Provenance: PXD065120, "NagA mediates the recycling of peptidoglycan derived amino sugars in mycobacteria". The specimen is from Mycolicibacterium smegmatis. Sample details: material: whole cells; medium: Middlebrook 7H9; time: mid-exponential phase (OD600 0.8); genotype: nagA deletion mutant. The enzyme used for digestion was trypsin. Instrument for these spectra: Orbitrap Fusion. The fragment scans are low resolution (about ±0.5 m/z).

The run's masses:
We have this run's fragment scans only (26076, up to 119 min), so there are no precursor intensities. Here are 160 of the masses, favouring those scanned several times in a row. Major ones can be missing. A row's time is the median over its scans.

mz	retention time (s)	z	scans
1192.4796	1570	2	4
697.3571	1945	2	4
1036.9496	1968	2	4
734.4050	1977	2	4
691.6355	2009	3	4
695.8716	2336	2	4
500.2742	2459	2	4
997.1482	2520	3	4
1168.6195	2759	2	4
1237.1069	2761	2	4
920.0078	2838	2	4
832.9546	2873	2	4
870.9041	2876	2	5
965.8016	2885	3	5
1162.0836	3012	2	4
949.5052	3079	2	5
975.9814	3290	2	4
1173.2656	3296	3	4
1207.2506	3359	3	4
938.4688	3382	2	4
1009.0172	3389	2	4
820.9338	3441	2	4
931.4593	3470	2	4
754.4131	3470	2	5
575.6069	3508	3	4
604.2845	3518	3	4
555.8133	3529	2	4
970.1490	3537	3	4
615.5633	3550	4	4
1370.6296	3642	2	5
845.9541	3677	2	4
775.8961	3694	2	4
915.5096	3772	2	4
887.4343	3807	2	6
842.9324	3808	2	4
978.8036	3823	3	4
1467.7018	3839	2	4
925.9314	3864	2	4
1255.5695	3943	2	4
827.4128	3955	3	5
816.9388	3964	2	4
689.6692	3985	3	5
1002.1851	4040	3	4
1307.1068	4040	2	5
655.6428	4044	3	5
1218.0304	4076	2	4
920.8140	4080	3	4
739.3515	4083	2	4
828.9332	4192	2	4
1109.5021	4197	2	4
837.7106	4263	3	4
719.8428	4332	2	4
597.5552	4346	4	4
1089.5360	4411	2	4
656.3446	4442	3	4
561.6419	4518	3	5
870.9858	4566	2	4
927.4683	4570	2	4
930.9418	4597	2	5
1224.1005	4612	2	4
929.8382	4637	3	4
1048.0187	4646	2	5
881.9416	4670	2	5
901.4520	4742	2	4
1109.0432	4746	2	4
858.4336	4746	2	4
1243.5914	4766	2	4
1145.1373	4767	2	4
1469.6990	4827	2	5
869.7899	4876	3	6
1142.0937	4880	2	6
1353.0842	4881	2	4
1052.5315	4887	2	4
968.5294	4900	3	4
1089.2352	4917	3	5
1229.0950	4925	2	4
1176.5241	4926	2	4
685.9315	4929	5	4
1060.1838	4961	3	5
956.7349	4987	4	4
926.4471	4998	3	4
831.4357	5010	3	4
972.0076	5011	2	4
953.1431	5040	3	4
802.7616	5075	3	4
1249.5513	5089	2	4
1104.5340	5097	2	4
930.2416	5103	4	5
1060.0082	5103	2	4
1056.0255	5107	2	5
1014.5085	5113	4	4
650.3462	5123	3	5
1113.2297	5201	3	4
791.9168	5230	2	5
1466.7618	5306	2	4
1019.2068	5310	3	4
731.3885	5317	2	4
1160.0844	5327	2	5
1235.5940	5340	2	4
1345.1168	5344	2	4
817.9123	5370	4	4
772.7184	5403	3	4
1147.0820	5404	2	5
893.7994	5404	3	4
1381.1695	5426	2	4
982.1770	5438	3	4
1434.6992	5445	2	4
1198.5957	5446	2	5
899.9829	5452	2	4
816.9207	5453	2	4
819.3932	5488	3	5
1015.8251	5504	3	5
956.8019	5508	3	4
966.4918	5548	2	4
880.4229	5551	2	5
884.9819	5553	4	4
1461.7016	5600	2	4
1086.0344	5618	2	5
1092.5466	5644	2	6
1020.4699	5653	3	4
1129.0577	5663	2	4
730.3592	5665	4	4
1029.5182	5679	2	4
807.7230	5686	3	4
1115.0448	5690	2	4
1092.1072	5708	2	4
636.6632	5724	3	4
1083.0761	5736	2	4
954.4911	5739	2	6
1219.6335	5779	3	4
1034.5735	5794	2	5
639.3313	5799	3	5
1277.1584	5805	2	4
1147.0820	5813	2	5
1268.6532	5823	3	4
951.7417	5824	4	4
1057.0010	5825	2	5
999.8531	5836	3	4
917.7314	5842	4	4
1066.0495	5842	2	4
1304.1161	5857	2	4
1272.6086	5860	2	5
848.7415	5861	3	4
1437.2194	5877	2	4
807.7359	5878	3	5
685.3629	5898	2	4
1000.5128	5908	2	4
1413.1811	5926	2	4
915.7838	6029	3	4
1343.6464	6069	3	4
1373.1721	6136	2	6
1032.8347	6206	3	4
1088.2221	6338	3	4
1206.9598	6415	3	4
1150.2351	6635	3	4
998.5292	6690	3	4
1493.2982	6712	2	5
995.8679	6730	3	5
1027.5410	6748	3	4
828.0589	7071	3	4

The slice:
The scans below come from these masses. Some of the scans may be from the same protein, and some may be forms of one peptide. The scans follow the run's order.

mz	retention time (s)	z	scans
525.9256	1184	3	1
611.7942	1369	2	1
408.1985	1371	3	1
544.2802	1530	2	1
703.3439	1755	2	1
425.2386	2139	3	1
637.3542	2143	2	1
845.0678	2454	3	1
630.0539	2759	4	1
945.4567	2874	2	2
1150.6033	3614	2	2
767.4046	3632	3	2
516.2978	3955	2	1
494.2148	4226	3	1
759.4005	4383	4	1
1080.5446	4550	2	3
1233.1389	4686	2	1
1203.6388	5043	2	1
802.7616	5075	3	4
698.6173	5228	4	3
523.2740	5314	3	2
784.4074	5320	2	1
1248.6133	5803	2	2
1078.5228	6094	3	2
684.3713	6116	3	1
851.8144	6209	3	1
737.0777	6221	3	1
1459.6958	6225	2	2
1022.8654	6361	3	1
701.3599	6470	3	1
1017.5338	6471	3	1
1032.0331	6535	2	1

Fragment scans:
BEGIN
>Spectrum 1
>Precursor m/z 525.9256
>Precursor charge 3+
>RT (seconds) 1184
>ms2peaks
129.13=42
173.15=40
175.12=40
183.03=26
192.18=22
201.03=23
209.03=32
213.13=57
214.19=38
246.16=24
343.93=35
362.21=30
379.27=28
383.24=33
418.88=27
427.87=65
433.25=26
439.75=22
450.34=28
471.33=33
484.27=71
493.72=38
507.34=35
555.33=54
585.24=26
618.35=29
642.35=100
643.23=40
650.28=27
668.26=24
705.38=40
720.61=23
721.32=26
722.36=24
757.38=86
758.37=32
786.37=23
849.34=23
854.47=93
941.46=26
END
Candidates, best first:
* QIHAGQSPDSATHAR | high
Fragment matches:
m/z 175.12: y1 +R
m/z 246.16: y2 +A
m/z 383.24: y3 +H
m/z 192.18: y3^2
m/z 484.27: y4 +T
m/z 555.33: y5 +A
m/z 642.35: y6 +S
m/z 757.38: y7 +D
m/z 854.47: y8 +P
m/z 427.87: y8^2
m/z 941.46: y9 +S
m/z 471.33: y9^2
m/z 668.26: y13^2
m/z 379.27: b3 +QIH
m/z 450.34: b4 +A
m/z 507.34: b5 +G
m/z 418.88: y8-18^2
m/z 433.25: b4-17
m/z 618.35: b6-17
m/z 643.23: y6 iso1
m/z 758.37: y7 iso1

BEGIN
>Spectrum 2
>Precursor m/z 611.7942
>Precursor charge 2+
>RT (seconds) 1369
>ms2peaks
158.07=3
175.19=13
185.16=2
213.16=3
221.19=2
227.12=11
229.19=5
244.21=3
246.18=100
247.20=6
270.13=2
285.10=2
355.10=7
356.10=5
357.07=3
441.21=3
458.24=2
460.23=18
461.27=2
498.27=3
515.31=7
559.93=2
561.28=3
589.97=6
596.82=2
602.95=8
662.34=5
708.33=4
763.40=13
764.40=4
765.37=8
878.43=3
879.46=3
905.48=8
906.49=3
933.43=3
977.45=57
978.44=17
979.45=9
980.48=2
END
Candidates, best first:
* SRTDTFGPDAR | high
Fragment matches:
m/z 175.19: y1 +R
m/z 246.18: y2 +A
m/z 458.24: y4 +PD
m/z 515.31: y5 +G
m/z 662.34: y6 +F
m/z 763.40: y7 +T
m/z 878.43: y8 +D
m/z 979.45: y9 +T
m/z 244.21: b2 +SR
m/z 460.23: b4 +TD
m/z 561.28: b5 +T
m/z 708.33: b6 +F
m/z 765.37: b7 +G
m/z 977.45: b9 +PD
m/z 158.07: y1-17
m/z 229.19: y2-17
m/z 441.21: y4-17
m/z 498.27: y5-17
m/z 227.12: b2-17
m/z 602.95: p-18^2
m/z 461.27: b4 iso1
m/z 764.40: y7 iso1
m/z 978.44: b9 iso1
m/z 980.48: y9 iso1

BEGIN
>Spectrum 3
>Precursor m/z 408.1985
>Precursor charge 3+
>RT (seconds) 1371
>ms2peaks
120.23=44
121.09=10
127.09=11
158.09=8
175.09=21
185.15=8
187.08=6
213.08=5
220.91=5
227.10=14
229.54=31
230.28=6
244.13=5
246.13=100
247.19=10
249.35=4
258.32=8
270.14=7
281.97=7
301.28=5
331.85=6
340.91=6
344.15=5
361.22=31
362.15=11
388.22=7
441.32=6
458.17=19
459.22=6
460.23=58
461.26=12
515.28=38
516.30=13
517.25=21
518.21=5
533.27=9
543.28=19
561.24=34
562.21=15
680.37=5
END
The same neutral mass as scan 2, at another charge and at about the same time. The peaks in common include scan 2's b2, b4, b5, y1, y2, y4 and y5.
Candidates, best first:
* SRTDTFGPDAR | high
Fragment matches:
m/z 175.09: y1 +R
m/z 246.13: y2 +A
m/z 361.22: y3 +D
m/z 458.17: y4 +P
m/z 229.54: y4^2
m/z 515.28: y5 +G
m/z 258.32: y5^2
m/z 331.85: y6^2 +F
m/z 244.13: b2 +SR
m/z 460.23: b4 +TD
m/z 561.24: b5 +T
m/z 158.09: y1-17
m/z 344.15: y3-17
m/z 227.10: b2-17
m/z 543.28: b5-18
m/z 120.23: imm(F)
m/z 362.15: y3 iso1
m/z 459.22: y4 iso1
m/z 461.26: b4 iso1
m/z 516.30: y5 iso1
m/z 562.21: b5 iso1

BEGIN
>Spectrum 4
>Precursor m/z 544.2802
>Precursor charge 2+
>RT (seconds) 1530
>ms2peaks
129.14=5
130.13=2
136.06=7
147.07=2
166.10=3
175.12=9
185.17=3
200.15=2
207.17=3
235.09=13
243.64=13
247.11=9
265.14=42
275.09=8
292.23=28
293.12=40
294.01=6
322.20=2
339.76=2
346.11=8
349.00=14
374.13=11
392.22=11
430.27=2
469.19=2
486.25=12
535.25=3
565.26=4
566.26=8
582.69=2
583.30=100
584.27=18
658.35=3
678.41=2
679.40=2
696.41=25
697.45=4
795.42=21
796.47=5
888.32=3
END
Candidates, best first:
* EYVLPHSSR | high
Fragment matches:
m/z 175.12: y1 +R
m/z 486.25: y4 +HSS
m/z 243.64: y4^2
m/z 583.30: y5 +P
m/z 292.23: y5^2
m/z 696.41: y6 +L
m/z 795.42: y7 +V
m/z 293.12: b2 +EY
m/z 392.22: b3 +V
m/z 469.19: y4-17
m/z 565.26: y5-18
m/z 566.26: y5-17
m/z 678.41: y6-18
m/z 275.09: b2-18
m/z 374.13: b3-18
m/z 265.14: a2
m/z 349.00: y6^2 or y3
m/z 535.25: p-18^2
m/z 136.06: imm(Y)
m/z 697.45: y6 iso1
m/z 796.47: y7 iso1

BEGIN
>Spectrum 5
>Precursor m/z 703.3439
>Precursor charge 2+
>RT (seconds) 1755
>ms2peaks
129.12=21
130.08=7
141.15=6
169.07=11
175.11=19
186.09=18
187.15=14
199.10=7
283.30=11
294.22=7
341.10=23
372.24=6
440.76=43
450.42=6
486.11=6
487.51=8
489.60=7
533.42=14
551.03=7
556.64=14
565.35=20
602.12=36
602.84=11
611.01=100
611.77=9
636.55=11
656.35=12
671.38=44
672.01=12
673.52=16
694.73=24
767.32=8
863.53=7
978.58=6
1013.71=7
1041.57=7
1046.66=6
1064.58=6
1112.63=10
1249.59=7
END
Candidates, best first:
* ANPGADISDAYRR | high
Fragment matches:
m/z 175.11: y1 +R
m/z 565.35: y4 +AYR
m/z 767.32: y6 +SD
m/z 440.76: y7^2 +I
m/z 611.01: y11^2
m/z 186.09: b2 +AN
m/z 283.30: b3 +P
m/z 863.53: y7-17
m/z 978.58: y8-17
m/z 602.12: y11-18^2
m/z 169.07: b2-17

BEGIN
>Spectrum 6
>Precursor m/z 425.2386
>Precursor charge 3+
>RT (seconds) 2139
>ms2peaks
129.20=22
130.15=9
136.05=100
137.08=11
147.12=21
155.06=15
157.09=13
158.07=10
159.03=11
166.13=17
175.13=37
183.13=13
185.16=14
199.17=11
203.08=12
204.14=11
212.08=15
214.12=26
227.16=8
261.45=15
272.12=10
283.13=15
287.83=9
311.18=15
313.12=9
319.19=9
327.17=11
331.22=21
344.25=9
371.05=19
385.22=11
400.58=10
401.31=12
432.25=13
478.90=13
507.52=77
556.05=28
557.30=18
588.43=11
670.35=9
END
Candidates, best first:
* YPGGVLIAGDRR | high
Fragment matches:
m/z 175.13: y1 +R
m/z 331.22: y2 +R
m/z 287.83: y5^2 +AGD
m/z 344.25: y6^2 +I
m/z 478.90: y9^2 +GVL
m/z 507.52: y10^2 +G
m/z 556.05: y11^2 +P
m/z 557.30: y5-17
m/z 136.05: imm(Y)

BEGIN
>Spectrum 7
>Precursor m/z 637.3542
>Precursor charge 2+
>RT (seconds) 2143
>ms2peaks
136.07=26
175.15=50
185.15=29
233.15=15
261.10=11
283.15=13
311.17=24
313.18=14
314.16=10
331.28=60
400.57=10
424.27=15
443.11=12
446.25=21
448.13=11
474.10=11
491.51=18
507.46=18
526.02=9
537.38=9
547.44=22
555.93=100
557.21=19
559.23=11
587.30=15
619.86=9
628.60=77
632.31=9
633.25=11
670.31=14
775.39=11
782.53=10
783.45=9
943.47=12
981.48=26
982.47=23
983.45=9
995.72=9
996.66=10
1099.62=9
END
Same neutral mass as scan 6, in a different charge state and at about the same time. Recurring here: scan 6's y1, y2, y10^2 and y11^2.
Candidates, best first:
* YPGGVLIAGDRR | high
Fragment matches:
m/z 175.15: y1 +R
m/z 331.28: y2 +R
m/z 446.25: y3 +D
m/z 507.46: y10^2
m/z 555.93: y11^2 +P
m/z 261.10: b2 +YP
m/z 474.10: b5 +GGV
m/z 587.30: b6 +L
m/z 943.47: b10
m/z 1099.62: b11 +R
m/z 313.18: y2-18
m/z 557.21: y5-17
m/z 670.31: y6-17
m/z 233.15: a2
m/z 628.60: p-18^2

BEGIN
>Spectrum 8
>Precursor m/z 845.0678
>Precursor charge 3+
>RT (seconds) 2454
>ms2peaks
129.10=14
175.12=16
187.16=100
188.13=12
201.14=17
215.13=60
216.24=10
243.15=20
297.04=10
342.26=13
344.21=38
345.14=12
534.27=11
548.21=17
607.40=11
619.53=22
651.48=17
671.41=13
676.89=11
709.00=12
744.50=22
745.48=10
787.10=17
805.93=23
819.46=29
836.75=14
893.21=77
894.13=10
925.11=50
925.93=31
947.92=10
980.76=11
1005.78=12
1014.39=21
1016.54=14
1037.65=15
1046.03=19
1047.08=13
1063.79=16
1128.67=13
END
Candidates, best first:
* TLEVGGQPDGYDIGDAHHHVLM[+15.9949]R | fairly high
Fragment matches:
m/z 175.12: y1 +R
m/z 534.27: y4 +VLM[+15.9949]
m/z 671.41: y5 +H
m/z 1016.54: y8 +AHH
m/z 651.48: y11^2 +IGD
m/z 709.00: y12^2 +D
m/z 925.11: y16^2
m/z 1046.03: y19^2 +GGQ
m/z 215.13: b2 +TL
m/z 344.21: b3 +E
m/z 787.10: b22^3
m/z 187.16: a2

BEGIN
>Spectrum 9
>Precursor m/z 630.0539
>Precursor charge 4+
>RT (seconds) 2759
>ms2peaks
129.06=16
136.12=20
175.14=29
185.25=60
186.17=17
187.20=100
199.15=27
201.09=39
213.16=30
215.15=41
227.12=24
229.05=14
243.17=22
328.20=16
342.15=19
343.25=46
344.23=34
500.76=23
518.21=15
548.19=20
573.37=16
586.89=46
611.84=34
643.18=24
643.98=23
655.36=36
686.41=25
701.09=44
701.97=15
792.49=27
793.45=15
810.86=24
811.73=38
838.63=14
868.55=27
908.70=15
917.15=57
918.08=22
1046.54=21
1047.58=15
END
Compared with scan 8, this peptide measures about 16.00 Da lighter. Recurring here: scan 8's b2 and y1. Shifted by that mass, divided by the ion's charge: that scan's y4 to 518.21, y5 to 655.36, y11^2 to 643.18, y12^2 to 701.09, y16^2 to 917.15.
Candidates, best first:
* TLEVGGQPDGYDIGDAHHHVLMR | high
Fragment matches:
m/z 175.14: y1 +R
m/z 518.21: y4 +VLM
m/z 655.36: y5 +H
m/z 328.20: y5^2
m/z 792.49: y6 +H
m/z 500.76: y8^2 +AH
m/z 586.89: y10^2 +GD
m/z 643.18: y11^2 +I
m/z 701.09: y12^2 +D
m/z 810.86: y14^2 +GY
m/z 868.55: y15^2 +D
m/z 917.15: y16^2 +P
m/z 611.84: y16^3
m/z 215.15: b2 +TL
m/z 343.25: b7^2
m/z 187.20: a2
m/z 136.12: imm(Y)
m/z 793.45: y6 iso1

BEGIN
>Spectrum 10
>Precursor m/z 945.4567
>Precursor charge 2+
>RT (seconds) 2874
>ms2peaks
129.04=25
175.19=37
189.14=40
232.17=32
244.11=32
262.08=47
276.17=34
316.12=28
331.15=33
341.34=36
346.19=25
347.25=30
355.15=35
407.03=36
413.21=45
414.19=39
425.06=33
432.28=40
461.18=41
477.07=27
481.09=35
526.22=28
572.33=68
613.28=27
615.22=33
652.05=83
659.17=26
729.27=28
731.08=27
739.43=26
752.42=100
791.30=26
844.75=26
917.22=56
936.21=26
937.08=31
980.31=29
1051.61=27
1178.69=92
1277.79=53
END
Candidates, best first:
* STC[+57.0215]TYVGAANLPELHEK | fairly high
Fragment matches:
m/z 276.17: y2 +EK
m/z 413.21: y3 +H
m/z 752.42: y6 +PEL
m/z 1178.69: y11
m/z 1277.79: y12 +V
m/z 189.14: b2 +ST
m/z 613.28: b5 +C[+57.0215]TY
m/z 129.04: y1-18
m/z 331.15: b3-18
m/z 432.28: b4-18
m/z 526.22: y4 or y9^2
m/z 936.21: p-18^2

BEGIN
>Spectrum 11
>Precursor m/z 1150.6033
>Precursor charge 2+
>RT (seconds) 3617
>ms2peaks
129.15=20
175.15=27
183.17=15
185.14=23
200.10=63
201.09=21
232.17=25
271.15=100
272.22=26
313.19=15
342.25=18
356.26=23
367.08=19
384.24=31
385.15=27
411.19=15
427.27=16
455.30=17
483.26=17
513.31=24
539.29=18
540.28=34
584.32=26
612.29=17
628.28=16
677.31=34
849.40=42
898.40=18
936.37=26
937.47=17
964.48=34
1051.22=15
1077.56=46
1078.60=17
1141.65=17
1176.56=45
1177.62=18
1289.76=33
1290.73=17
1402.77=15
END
Candidates, best first:
* AQALAEAGADLLVIDTAHGHQAK | high
Fragment matches:
m/z 483.26: y4
m/z 540.28: y5 +G
m/z 677.31: y6 +H
m/z 849.40: y8 +TA
m/z 964.48: y9 +D
m/z 1077.56: y10 +I
m/z 1176.56: y11 +V
m/z 1289.76: y12 +L
m/z 1402.77: y13 +L
m/z 1051.22: y21^2
m/z 200.10: b2 +AQ
m/z 271.15: b3 +A
m/z 384.24: b4 +L
m/z 455.30: b5 +A
m/z 584.32: b6 +E
m/z 898.40: b10
m/z 129.15: y1-18
m/z 183.17: b2-17
m/z 367.08: b4-17
m/z 356.26: a4
m/z 427.27: a5
m/z 1141.65: p-18^2
m/z 1078.60: y10 iso1
m/z 1177.62: y11 iso1
m/z 1290.73: y12 iso1

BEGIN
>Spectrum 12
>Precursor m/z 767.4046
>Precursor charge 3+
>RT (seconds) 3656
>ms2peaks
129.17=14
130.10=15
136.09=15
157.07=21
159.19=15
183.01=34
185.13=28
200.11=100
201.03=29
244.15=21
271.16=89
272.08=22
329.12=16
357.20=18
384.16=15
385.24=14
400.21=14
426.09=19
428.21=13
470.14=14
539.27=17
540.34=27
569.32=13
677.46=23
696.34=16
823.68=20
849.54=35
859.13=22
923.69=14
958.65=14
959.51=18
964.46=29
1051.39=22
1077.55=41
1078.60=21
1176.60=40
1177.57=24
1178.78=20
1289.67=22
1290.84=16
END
The same neutral mass as scan 11, at another charge. Shared peaks include scan 11's b4, y5, y8, y9, y10, y11, y12 and y21^2.
Candidates, best first:
* AQALAEAGADLLVIDTAHGHQAK | high
Fragment matches:
m/z 540.34: y5
m/z 849.54: y8 +TAH
m/z 964.46: y9 +D
m/z 1077.55: y10 +I
m/z 539.27: y10^2
m/z 1176.60: y11 +V
m/z 1289.67: y12 +L
m/z 823.68: y16^2
m/z 859.13: y17^2 +A
m/z 923.69: y18^2 +E
m/z 1051.39: y21^2 +ALA
m/z 200.11: b2 +AQ
m/z 271.16: b3 +A
m/z 136.09: b3^2
m/z 384.16: b4 +L
m/z 129.17: y1-18
m/z 130.10: y1-17
m/z 329.12: y3-17
m/z 183.01: b2-17
m/z 677.46: y6 or y20^3
m/z 1078.60: y10 iso1
m/z 1177.57: y11 iso1
m/z 1290.84: y12 iso1

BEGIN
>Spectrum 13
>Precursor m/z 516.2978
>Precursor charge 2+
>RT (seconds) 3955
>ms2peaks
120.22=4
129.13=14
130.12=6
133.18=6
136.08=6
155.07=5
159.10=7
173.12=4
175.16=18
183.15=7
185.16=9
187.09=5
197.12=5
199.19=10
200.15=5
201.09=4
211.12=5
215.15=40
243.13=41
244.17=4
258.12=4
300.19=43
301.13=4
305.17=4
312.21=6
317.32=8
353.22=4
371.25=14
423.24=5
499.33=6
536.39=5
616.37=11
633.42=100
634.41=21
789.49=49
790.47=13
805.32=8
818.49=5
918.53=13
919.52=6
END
Candidates, best first:
* LEGVPLTFR | high
Fragment matches:
m/z 175.16: y1 +R
m/z 423.24: y3 +TF
m/z 536.39: y4 +L
m/z 633.42: y5 +P
m/z 317.32: y5^2
m/z 789.49: y7 +GV
m/z 918.53: y8 +E
m/z 243.13: b2 +LE
m/z 300.19: b3 +G
m/z 305.17: y2-17
m/z 616.37: y5-17
m/z 215.15: a2
m/z 371.25: a4
m/z 120.22: imm(F)
m/z 634.41: y5 iso1
m/z 790.47: y7 iso1
m/z 919.52: y8 iso1

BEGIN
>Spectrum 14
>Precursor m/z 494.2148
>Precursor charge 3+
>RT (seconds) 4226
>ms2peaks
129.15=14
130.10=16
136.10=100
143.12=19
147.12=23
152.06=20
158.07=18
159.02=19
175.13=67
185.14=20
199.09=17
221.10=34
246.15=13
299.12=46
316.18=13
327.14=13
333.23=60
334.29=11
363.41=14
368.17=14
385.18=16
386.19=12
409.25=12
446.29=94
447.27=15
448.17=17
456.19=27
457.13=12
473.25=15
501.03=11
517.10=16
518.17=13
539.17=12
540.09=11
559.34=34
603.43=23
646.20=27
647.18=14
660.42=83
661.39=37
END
Candidates, best first:
* GDGSEFNGGAGEGAQK | low
Fragment matches:
m/z 147.12: y1 +K
m/z 660.42: y7
m/z 446.29: b5
m/z 299.12: b4-18
m/z 559.34: b13-18^2
m/z 447.27: b5 iso1
m/z 661.39: y7 iso1

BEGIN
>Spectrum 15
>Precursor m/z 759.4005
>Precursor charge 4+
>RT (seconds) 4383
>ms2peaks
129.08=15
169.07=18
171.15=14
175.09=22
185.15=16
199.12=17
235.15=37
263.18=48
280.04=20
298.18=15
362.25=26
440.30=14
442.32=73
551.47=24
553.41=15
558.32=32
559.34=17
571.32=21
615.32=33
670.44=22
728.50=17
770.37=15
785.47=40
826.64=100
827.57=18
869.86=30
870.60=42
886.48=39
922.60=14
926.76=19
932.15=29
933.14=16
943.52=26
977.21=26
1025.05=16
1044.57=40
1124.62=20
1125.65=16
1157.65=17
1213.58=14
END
Candidates, best first:
* SRDLVVDTPVTLSPEDSVSDANALLHKR | fairly high
Fragment matches:
m/z 175.09: y1 +R
m/z 440.30: y3 +HK
m/z 553.41: y4 +L
m/z 922.60: y8
m/z 1124.62: y10 +SD
m/z 826.64: y15^2
m/z 551.47: y15^3
m/z 869.86: y16^2 +S
m/z 926.76: y17^2 +L
m/z 977.21: y18^2 +T
m/z 571.32: b5
m/z 670.44: b6 +V
m/z 785.47: b7 +D
m/z 886.48: b8 +T

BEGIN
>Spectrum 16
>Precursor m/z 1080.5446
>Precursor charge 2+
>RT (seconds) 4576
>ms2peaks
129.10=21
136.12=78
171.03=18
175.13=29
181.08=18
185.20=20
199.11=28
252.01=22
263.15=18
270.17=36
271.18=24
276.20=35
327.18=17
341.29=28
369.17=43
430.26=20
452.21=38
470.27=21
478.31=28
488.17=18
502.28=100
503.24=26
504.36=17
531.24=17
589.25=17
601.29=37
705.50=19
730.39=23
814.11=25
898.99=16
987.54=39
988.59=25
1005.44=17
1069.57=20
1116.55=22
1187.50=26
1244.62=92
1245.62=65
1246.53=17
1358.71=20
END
Candidates, best first:
* GIYPTAVTIGAEGAEEVPETR | high
Fragment matches:
m/z 175.13: y1 +R
m/z 276.20: y2 +T
m/z 502.28: y4 +PE
m/z 601.29: y5 +V
m/z 730.39: y6 +E
m/z 987.54: y9 +GAE
m/z 1116.55: y10 +E
m/z 1187.50: y11 +A
m/z 1244.62: y12 +G
m/z 171.03: b2 +GI
m/z 136.12: imm(Y)
m/z 503.24: y4 iso1
m/z 988.59: y9 iso1
m/z 1245.62: y12 iso1

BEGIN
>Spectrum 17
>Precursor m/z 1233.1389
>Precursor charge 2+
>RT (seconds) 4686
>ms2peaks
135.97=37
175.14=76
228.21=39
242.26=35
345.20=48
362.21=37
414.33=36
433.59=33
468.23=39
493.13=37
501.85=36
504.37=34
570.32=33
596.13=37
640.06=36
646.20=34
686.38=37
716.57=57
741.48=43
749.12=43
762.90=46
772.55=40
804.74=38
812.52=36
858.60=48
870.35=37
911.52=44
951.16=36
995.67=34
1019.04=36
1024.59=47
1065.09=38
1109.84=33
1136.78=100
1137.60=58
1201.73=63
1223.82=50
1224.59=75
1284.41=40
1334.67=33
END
Candidates, best first:
* TLGDVQAM[+15.9949]PALESPQVAPVAEAVR | fairly high
Fragment matches:
m/z 175.14: y1 +R
m/z 345.20: y3 +AV
m/z 741.48: y7
m/z 812.52: y8 +A
m/z 911.52: y9 +V
m/z 1136.78: y11 +PQ
m/z 1223.82: y12 +S
m/z 468.23: b5-18
m/z 1137.60: y11 iso1

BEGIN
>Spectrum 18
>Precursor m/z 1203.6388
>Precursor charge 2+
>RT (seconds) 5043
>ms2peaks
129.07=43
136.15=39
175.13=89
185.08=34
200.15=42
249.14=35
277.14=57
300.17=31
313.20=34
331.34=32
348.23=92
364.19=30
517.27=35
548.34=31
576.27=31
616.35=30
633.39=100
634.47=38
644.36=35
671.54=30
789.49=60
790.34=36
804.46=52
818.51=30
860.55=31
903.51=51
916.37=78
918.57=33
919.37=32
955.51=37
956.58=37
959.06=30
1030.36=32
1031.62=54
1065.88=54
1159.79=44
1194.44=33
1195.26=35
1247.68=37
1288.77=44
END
Relative to scan 13, the neutral mass is about 1374.68 Da heavier. Recurring here: that scan's y1, y5, y7 and y8.
Candidates, best first:
* LYAVELEHYEKLEGVPLTFR | high
Fragment matches:
m/z 175.13: y1 +R
m/z 633.39: y5
m/z 789.49: y7 +GV
m/z 918.57: y8 +E
m/z 1031.62: y9 +L
m/z 1159.79: y10 +K
m/z 1288.77: y11 +E
m/z 1030.36: y17^2
m/z 1065.88: y18^2 +A
m/z 277.14: b2 +LY
m/z 348.23: b3 +A
m/z 576.27: b5 +VE
m/z 818.51: b7 +LE
m/z 955.51: b8 +H
m/z 1247.68: b10 +YE
m/z 249.14: a2
m/z 548.34: a5
m/z 1194.44: p-18^2
m/z 136.15: imm(Y)
m/z 634.47: y5 iso1
m/z 790.34: y7 iso1

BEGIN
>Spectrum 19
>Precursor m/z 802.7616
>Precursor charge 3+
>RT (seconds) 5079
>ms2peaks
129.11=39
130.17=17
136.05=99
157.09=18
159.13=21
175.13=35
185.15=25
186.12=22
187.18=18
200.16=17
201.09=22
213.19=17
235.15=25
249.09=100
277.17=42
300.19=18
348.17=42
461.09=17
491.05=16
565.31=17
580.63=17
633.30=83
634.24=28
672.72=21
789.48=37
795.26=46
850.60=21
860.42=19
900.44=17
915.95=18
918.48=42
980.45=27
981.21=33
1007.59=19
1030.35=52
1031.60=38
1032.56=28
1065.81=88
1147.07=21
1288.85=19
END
Same neutral mass as scan 18, at another charge. Recurring here: that scan's y1, y5, y7, y8, y9, y11, y17^2 and y18^2.
Candidates, best first:
* LYAVELEHYEKLEGVPLTFR | high
Fragment matches:
m/z 175.13: y1 +R
m/z 633.30: y5
m/z 789.48: y7 +GV
m/z 918.48: y8 +E
m/z 1031.60: y9 +L
m/z 580.63: y10^2 +K
m/z 1288.85: y11 +E
m/z 795.26: y13^2 +HY
m/z 915.95: y15^2 +LE
m/z 980.45: y16^2 +E
m/z 1030.35: y17^2 +V
m/z 1065.81: y18^2 +A
m/z 1147.07: y19^2 +Y
m/z 277.17: b2 +LY
m/z 348.17: b3 +A
m/z 157.09: y1-18
m/z 900.44: y8-18
m/z 850.60: y14-18^2
m/z 249.09: a2
m/z 136.05: imm(Y)
m/z 634.24: y5 iso1
m/z 1032.56: y9 iso1

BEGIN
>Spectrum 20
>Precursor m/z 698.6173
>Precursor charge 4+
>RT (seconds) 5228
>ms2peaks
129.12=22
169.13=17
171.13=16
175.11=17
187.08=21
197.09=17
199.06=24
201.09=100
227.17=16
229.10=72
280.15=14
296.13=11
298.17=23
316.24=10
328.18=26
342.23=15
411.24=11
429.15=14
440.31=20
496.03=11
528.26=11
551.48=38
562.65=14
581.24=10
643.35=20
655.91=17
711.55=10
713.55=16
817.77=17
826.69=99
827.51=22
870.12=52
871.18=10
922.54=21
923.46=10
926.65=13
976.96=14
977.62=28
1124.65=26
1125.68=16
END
Compared with scan 15, this peptide measures about 243.13 Da lighter. Recurring here: scan 15's y1, y3, y8, y10, y15^2, y15^3, y16^2 and y18^2. Moved by the same mass: scan 15's b5 to 328.18 (b3 here), b8 to 643.35 (b6 here).
Candidates, best first:
* DLVVDTPVTLSPEDSVSDANALLHKR | high
Fragment matches:
m/z 175.11: y1 +R
m/z 440.31: y3 +HK
m/z 922.54: y8
m/z 1124.65: y10 +SD
m/z 655.91: y12^2 +SV
m/z 713.55: y13^2 +D
m/z 826.69: y15^2 +PE
m/z 551.48: y15^3
m/z 870.12: y16^2 +S
m/z 976.96: y18^2 +TL
m/z 229.10: b2 +DL
m/z 328.18: b3 +V
m/z 643.35: b6 +VDT
m/z 201.09: a2
m/z 926.65: y17^2 or b18-18^2
m/z 923.46: y8 iso1

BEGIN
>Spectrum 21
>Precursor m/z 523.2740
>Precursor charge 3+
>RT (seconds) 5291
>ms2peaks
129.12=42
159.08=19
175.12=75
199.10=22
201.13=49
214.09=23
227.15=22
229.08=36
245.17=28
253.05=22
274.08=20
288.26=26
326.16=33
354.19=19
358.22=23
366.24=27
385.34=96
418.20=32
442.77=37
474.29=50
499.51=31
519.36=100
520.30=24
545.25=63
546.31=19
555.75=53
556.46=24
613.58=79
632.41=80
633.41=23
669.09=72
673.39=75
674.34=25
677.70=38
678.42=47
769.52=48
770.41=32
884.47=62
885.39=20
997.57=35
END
Candidates, best first:
* GGVEDLLDHITSGVR | high
Fragment matches:
m/z 175.12: y1 +R
m/z 274.08: y2 +V
m/z 418.20: y4 +SG
m/z 519.36: y5 +T
m/z 632.41: y6 +I
m/z 769.52: y7 +H
m/z 385.34: y7^2
m/z 884.47: y8 +D
m/z 442.77: y8^2
m/z 997.57: y9 +L
m/z 499.51: y9^2
m/z 555.75: y10^2 +L
m/z 613.58: y11^2 +D
m/z 677.70: y12^2 +E
m/z 214.09: b3 +GGV
m/z 520.30: y5 iso1
m/z 633.41: y6 iso1
m/z 885.39: y8 iso1

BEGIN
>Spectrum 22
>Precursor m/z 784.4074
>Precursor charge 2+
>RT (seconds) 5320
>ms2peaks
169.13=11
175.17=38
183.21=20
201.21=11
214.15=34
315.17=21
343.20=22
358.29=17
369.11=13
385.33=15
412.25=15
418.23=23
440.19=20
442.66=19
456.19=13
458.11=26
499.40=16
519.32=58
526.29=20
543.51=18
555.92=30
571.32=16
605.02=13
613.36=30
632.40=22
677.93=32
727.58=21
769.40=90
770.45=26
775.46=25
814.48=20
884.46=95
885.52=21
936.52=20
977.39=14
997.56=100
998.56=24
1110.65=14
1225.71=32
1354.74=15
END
The same neutral mass as scan 21, in a different charge state and at about the same time. Recurring here: that scan's y7^2, y8, y8^2, y9, y9^2, y10^2, y11^2 and y12^2.
Candidates, best first:
* GGVEDLLDHITSGVR | high
Fragment matches:
m/z 175.17: y1 +R
m/z 418.23: y4 +SGV
m/z 519.32: y5 +T
m/z 632.40: y6 +I
m/z 769.40: y7 +H
m/z 385.33: y7^2
m/z 884.46: y8 +D
m/z 442.66: y8^2
m/z 997.56: y9 +L
m/z 499.40: y9^2
m/z 1110.65: y10 +L
m/z 555.92: y10^2
m/z 1225.71: y11 +D
m/z 613.36: y11^2
m/z 1354.74: y12 +E
m/z 677.93: y12^2
m/z 727.58: y13^2 +V
m/z 214.15: b3 +GGV
m/z 343.20: b4 +E
m/z 458.11: b5 +D
m/z 571.32: b6 +L
m/z 936.52: b9 +LDH
m/z 440.19: b5-18
m/z 315.17: a4
m/z 775.46: p-18^2
m/z 770.45: y7 iso1
m/z 885.52: y8 iso1
m/z 998.56: y9 iso1

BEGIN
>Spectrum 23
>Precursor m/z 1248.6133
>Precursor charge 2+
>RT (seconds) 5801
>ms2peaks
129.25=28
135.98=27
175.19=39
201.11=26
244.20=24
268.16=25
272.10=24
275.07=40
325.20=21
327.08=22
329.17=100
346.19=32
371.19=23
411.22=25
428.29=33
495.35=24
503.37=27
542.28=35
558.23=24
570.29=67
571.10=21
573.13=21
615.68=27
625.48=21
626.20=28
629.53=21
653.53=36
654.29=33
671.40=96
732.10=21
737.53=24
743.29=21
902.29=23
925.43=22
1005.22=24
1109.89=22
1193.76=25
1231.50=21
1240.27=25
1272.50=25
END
Candidates, best first:
* FLDGHTPAYDLTYNDVFVVPGR | fairly high
Fragment matches:
m/z 175.19: y1 +R
m/z 329.17: y3 +PG
m/z 428.29: y4 +V
m/z 570.29: b5
m/z 671.40: b6 +T
m/z 411.22: y4-17
m/z 244.20: b2-17
m/z 542.28: a5
m/z 135.98: imm(Y)
m/z 571.10: b5 iso1

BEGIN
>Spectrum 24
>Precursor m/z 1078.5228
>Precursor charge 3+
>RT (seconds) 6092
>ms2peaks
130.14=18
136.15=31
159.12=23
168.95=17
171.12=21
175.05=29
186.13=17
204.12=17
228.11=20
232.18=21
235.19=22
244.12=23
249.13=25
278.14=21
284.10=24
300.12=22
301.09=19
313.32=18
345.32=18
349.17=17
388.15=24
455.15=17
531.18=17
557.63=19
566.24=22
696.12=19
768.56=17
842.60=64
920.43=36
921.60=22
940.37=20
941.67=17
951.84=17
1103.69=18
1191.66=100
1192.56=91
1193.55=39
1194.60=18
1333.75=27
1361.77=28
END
Candidates, best first:
* VAEFLENHPDVSSVNYAGLPSSPWYELGR | fairly high
Fragment matches:
m/z 175.05: y1 +R
m/z 232.18: y2 +G
m/z 345.32: y3 +L
m/z 920.43: y7
m/z 1191.66: y10 +PSS
m/z 1361.77: y12 +GL
m/z 171.12: b2 +VA
m/z 300.12: b3 +E
m/z 940.37: b8
m/z 136.15: imm(Y)
m/z 159.12: imm(W)
m/z 921.60: y7 iso1
m/z 1192.56: y10 iso1

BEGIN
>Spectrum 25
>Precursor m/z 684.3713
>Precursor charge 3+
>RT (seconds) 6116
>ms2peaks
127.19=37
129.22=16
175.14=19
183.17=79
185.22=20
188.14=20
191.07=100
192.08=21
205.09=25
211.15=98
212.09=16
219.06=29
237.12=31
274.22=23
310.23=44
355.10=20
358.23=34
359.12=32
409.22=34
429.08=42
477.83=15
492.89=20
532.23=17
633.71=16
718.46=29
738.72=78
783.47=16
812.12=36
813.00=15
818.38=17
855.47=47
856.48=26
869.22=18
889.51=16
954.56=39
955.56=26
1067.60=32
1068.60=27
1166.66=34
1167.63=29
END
Candidates, best first:
* M[+15.9949]APLFPLVVIVHADEEVR | high
Fragment matches:
m/z 175.14: y1 +R
m/z 274.22: y2 +V
m/z 532.23: y4 +EE
m/z 718.46: y6 +AD
m/z 855.47: y7 +H
m/z 954.56: y8 +V
m/z 477.83: y8^2
m/z 1067.60: y9 +I
m/z 1166.66: y10 +V
m/z 633.71: y11^2 +V
m/z 738.72: y13^2 +PL
m/z 812.12: y14^2 +F
m/z 219.06: b2 +M[+15.9949]A
m/z 889.51: b16^2
m/z 191.07: a2
m/z 492.89: b9^2 or y13^3
m/z 856.48: y7 iso1
m/z 955.56: y8 iso1
m/z 1068.60: y9 iso1
m/z 1167.63: y10 iso1

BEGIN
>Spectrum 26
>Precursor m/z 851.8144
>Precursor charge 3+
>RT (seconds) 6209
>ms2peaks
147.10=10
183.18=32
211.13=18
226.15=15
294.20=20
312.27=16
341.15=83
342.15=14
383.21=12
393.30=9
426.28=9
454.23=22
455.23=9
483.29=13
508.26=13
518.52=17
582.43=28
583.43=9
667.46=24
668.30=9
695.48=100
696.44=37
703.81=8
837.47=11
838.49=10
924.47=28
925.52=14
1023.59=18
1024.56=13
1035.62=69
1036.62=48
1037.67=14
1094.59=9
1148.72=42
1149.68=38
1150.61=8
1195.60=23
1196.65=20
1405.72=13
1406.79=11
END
Candidates, best first:
* RGGIVVLPQDLPITAVSETVDFVK | high
Fragment matches:
m/z 147.10: y1 +K
m/z 393.30: y3 +FV
m/z 508.26: y4 +D
m/z 837.47: y7 +ETV
m/z 924.47: y8 +S
m/z 1023.59: y9 +V
m/z 1094.59: y10 +A
m/z 1195.60: y11 +T
m/z 1405.72: y13 +PI
m/z 703.81: y13^2
m/z 483.29: b5
m/z 582.43: b6 +V
m/z 695.48: b7 +L
m/z 1035.62: b10 +PQD
m/z 518.52: b10^2
m/z 1148.72: b11 +L
m/z 667.46: a7
m/z 583.43: b6 iso1
m/z 696.44: b7 iso1
m/z 925.52: y8 iso1
m/z 1024.56: y9 iso1
m/z 1036.62: b10 iso1
m/z 1149.68: b11 iso1
m/z 1196.65: y11 iso1
m/z 1406.79: y13 iso1

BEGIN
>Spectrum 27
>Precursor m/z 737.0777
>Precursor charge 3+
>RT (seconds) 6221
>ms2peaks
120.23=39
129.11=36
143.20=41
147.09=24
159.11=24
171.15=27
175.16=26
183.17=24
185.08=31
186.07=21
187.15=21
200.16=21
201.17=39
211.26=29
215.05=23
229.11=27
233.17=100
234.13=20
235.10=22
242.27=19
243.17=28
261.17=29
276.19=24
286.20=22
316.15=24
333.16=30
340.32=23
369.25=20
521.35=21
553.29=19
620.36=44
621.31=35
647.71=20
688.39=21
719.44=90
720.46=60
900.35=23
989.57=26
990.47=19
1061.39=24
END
Candidates, best first:
* AVASLDLGLPLVAGNVVSAEGTR | fairly high
Fragment matches:
m/z 175.16: y1 +R
m/z 276.19: y2 +T
m/z 333.16: y3 +G
m/z 620.36: y6 +SAE
m/z 719.44: y7 +V
m/z 989.57: y10 +GNV
m/z 171.15: b2 +AV
m/z 242.27: b3 +A
m/z 316.15: y3-17
m/z 143.20: a2
m/z 990.47: y10 iso1

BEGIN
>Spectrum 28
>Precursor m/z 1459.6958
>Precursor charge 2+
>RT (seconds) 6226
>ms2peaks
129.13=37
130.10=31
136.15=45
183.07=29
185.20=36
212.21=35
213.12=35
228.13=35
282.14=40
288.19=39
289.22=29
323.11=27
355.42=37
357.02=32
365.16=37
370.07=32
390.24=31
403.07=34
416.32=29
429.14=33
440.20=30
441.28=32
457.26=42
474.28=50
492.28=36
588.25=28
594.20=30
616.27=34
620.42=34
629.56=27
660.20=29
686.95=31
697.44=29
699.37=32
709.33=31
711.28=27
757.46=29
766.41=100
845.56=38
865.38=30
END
Candidates, best first:
* IVSFDAAGGWNIEEEGYQSVGSGSIFAK | low
Fragment matches:
m/z 365.16: y3 +FAK
m/z 709.33: y7
m/z 766.41: y8 +G
m/z 865.38: y9 +V
m/z 129.13: y1-18
m/z 282.14: b3-18
m/z 429.14: b4-18
m/z 185.20: a2
m/z 136.15: imm(Y)

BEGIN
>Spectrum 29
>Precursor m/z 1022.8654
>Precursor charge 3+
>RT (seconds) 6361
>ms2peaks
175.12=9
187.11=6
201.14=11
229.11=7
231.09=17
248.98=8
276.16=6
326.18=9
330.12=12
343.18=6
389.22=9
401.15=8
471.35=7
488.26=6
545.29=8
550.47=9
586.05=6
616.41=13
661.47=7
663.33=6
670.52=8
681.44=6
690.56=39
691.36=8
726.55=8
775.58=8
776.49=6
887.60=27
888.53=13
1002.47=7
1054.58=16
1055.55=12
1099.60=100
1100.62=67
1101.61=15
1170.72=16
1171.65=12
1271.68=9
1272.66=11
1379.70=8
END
Candidates, best first:
* EVFDLLEHAPIDVAVM[+15.9949]TAPDGTLAGVLTR | high
Fragment matches:
m/z 175.12: y1 +R
m/z 276.16: y2 +T
m/z 389.22: y3 +L
m/z 488.26: y4 +V
m/z 545.29: y5 +G
m/z 616.41: y6 +A
m/z 887.60: y9 +GTL
m/z 1002.47: y10 +D
m/z 1099.60: y11 +P
m/z 550.47: y11^2
m/z 1170.72: y12 +A
m/z 586.05: y12^2
m/z 1271.68: y13 +T
m/z 229.11: b2 +EV
m/z 1054.58: b9
m/z 1379.70: b12 +PID
m/z 690.56: b12^2
m/z 775.58: b14^2 +VA
m/z 471.35: y4-17
m/z 201.14: a2
m/z 888.53: y9 iso1
m/z 1055.55: b9 iso1
m/z 1100.62: y11 iso1
m/z 1171.65: y12 iso1

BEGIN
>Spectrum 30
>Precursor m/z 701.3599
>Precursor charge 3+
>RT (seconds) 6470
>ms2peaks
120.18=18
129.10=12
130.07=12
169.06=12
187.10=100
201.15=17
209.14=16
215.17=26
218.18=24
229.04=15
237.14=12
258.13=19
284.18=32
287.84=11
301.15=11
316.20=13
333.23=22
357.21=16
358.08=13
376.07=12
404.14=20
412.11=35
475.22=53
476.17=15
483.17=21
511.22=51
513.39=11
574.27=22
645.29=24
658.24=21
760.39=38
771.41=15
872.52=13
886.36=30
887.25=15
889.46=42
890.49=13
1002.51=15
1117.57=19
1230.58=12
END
Candidates, best first:
* TLPADQVFLDLEDAVAADAK | high
Fragment matches:
m/z 218.18: y2 +AK
m/z 333.23: y3 +D
m/z 404.14: y4 +A
m/z 475.22: y5 +A
m/z 574.27: y6 +V
m/z 287.84: y6^2
m/z 645.29: y7 +A
m/z 760.39: y8 +D
m/z 889.46: y9 +E
m/z 1002.51: y10 +L
m/z 1117.57: y11 +D
m/z 1230.58: y12 +L
m/z 215.17: b2 +TL
m/z 872.52: b8
m/z 129.10: y1-18
m/z 201.15: y2-17
m/z 316.20: y3-17
m/z 187.10: a2
m/z 284.18: a3
m/z 120.18: imm(F)
m/z 476.17: y5 iso1
m/z 890.49: y9 iso1

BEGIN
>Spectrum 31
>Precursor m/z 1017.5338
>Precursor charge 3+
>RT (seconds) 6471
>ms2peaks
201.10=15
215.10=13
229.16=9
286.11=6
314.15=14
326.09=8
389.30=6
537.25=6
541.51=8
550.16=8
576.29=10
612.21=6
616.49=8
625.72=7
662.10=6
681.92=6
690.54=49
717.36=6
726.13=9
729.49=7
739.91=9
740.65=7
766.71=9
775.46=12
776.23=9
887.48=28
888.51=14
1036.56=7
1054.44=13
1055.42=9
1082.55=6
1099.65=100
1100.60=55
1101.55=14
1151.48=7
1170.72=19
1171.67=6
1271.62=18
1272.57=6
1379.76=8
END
Relative to scan 29, the neutral mass is about 15.99 Da lighter. Recurring here: that scan's b12^2, b14^2, y3, y6, y9, y11, y12 and y13.
Candidates, best first:
* EVFDLLEHAPIDVAVMTAPDGTLAGVLTR | high
Fragment matches:
m/z 389.30: y3 +LTR
m/z 616.49: y6 +AGV
m/z 729.49: y7 +L
m/z 887.48: y9 +GT
m/z 1099.65: y11 +PD
m/z 1170.72: y12 +A
m/z 1271.62: y13 +T
m/z 229.16: b2 +EV
m/z 717.36: b6
m/z 1054.44: b9 +EHA
m/z 1151.48: b10 +P
m/z 1379.76: b12 +ID
m/z 690.54: b12^2
m/z 739.91: b13^2 +V
m/z 775.46: b14^2 +A
m/z 1036.56: b9-18
m/z 766.71: b14-18^2
m/z 201.10: a2
m/z 576.29: b10^2 or a5
m/z 888.51: y9 iso1
m/z 1055.42: b9 iso1
m/z 1100.60: y11 iso1
m/z 1171.67: y12 iso1
m/z 1272.57: y13 iso1

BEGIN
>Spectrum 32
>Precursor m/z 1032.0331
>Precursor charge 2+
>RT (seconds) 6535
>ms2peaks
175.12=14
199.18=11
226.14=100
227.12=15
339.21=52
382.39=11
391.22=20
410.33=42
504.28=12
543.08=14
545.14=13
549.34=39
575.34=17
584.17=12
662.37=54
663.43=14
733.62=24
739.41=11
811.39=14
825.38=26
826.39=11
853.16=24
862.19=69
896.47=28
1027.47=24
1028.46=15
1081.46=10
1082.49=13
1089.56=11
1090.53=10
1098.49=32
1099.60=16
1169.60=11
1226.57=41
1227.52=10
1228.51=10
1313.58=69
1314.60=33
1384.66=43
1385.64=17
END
Candidates, best first:
* QVLPQLASGAAMASYALSER | high
Fragment matches:
m/z 175.12: y1 +R
m/z 391.22: y3 +SE
m/z 504.28: y4 +L
m/z 575.34: y5 +A
m/z 825.38: y7 +SY
m/z 896.47: y8 +A
m/z 1027.47: y9 +M
m/z 1098.49: y10 +A
m/z 1169.60: y11 +A
m/z 1226.57: y12 +G
m/z 1313.58: y13 +S
m/z 1384.66: y14 +A
m/z 862.19: y17^2 +PQL
m/z 1081.46: y10-17
m/z 853.16: y17-18^2
m/z 549.34: b5-17
m/z 662.37: b6-17
m/z 410.33: a4
m/z 663.43: b6-17 iso1
m/z 826.39: y7 iso1
m/z 1028.46: y9 iso1
m/z 1099.60: y10 iso1
m/z 1227.52: y12 iso1
m/z 1314.60: y13 iso1
m/z 1385.64: y14 iso1

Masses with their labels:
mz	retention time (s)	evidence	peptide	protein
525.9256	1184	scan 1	QIHAGQSPDSATHAR	O-acetylhomoserine sulfhydrylase (A0QSZ1)
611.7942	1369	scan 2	SRTDTFGPDAR	prcB
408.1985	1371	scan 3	SRTDTFGPDAR	prcB
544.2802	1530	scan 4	EYVLPHSSR	hemE
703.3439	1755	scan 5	ANPGADISDAYRR	coaE
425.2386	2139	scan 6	YPGGVLIAGDRR	prcB
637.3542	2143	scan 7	YPGGVLIAGDRR	prcB
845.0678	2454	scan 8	TLEVGGQPDGYDIGDAHHHVLM[+15.9949]R	Citrate (Pro-3S)-lyase (I7GDG4)
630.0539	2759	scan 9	TLEVGGQPDGYDIGDAHHHVLMR	Citrate (Pro-3S)-lyase (I7GDG4)
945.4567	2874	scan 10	STC[+57.0215]TYVGAANLPELHEK	guaB1
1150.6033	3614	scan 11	AQALAEAGADLLVIDTAHGHQAK	guaB1
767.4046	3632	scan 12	AQALAEAGADLLVIDTAHGHQAK	guaB1
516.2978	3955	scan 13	LEGVPLTFR	prcB
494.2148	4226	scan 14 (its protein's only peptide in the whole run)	GDGSEFNGGAGEGAQK (uncertain)	pstS, if the peptide is right (rests on one peptide)
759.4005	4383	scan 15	SRDLVVDTPVTLSPEDSVSDANALLHKR	guaB1
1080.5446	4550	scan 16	GIYPTAVTIGAEGAEEVPETR	prcB
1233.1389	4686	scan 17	TLGDVQAM[+15.9949]PALESPQVAPVAEAVR	hemE
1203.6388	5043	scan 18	LYAVELEHYEKLEGVPLTFR	prcB
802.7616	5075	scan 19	LYAVELEHYEKLEGVPLTFR	prcB
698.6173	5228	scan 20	DLVVDTPVTLSPEDSVSDANALLHKR	guaB1
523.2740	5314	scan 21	GGVEDLLDHITSGVR	guaB1
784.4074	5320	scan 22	GGVEDLLDHITSGVR	guaB1
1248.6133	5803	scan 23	FLDGHTPAYDLTYNDVFVVPGR	guaB1
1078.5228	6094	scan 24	VAEFLENHPDVSSVNYAGLPSSPWYELGR	O-acetylhomoserine sulfhydrylase (A0QSZ1)
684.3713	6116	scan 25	M[+15.9949]APLFPLVVIVHADEEVR	coaE
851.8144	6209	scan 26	RGGIVVLPQDLPITAVSETVDFVK	guaB1
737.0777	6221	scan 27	AVASLDLGLPLVAGNVVSAEGTR	guaB1
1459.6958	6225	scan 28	IVSFDAAGGWNIEEEGYQSVGSGSIFAK (uncertain)	prcB, if the peptide is right
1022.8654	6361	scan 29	EVFDLLEHAPIDVAVM[+15.9949]TAPDGTLAGVLTR	guaB1
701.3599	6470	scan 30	TLPADQVFLDLEDAVAADAK	Citrate (Pro-3S)-lyase (I7GDG4)
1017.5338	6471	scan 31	EVFDLLEHAPIDVAVMTAPDGTLAGVLTR	guaB1
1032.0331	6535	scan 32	QVLPQLASGAAMASYALSER	Probable acyl-CoA dehydrogenase fadE25 (A0QTF4)

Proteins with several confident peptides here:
- Scans 1 and 24: 2 peptides of O-acetylhomoserine sulfhydrylase (MSMEG_1652, A0QSZ1). These scans cover residues 16-30 and 308-336 of its 443 residues.
- Scans 2, 3, 6, 7, 13, 16, 18 and 19: 5 peptides of Proteasome subunit beta (prcB, A0QZ47). These scans cover residues 70-81, 120-139, 251-271 and 284-294 of its 303 residues. Scan 28 may belong here too.
- Scans 4 and 17: 2 peptides of Uroporphyrinogen decarboxylase (hemE, A0QW23). These scans cover residues 107-130 and 221-229 of its 353 residues.
- Scans 5 and 25: 2 peptides of Dephospho-CoA kinase (coaE, A4ZHS9). These scans cover residues 120-137 and 351-363 of its 375 residues.
- Scans 8, 9 and 30: 2 peptides of Citrate (Pro-3S)-lyase (MSMEI_4937, I7GDG4). These scans cover residues 36-55 and 180-202 of its 327 residues.
- Scans 10, 11, 12, 15, 20, 21, 22, 23, 26, 27, 29 and 31: 9 peptides of GMP reductase (guaB1, A0QYE8). These scans cover residues 3-24, 67-118, 168-196, 231-253, 260-282 and 426-457 of its 478 residues.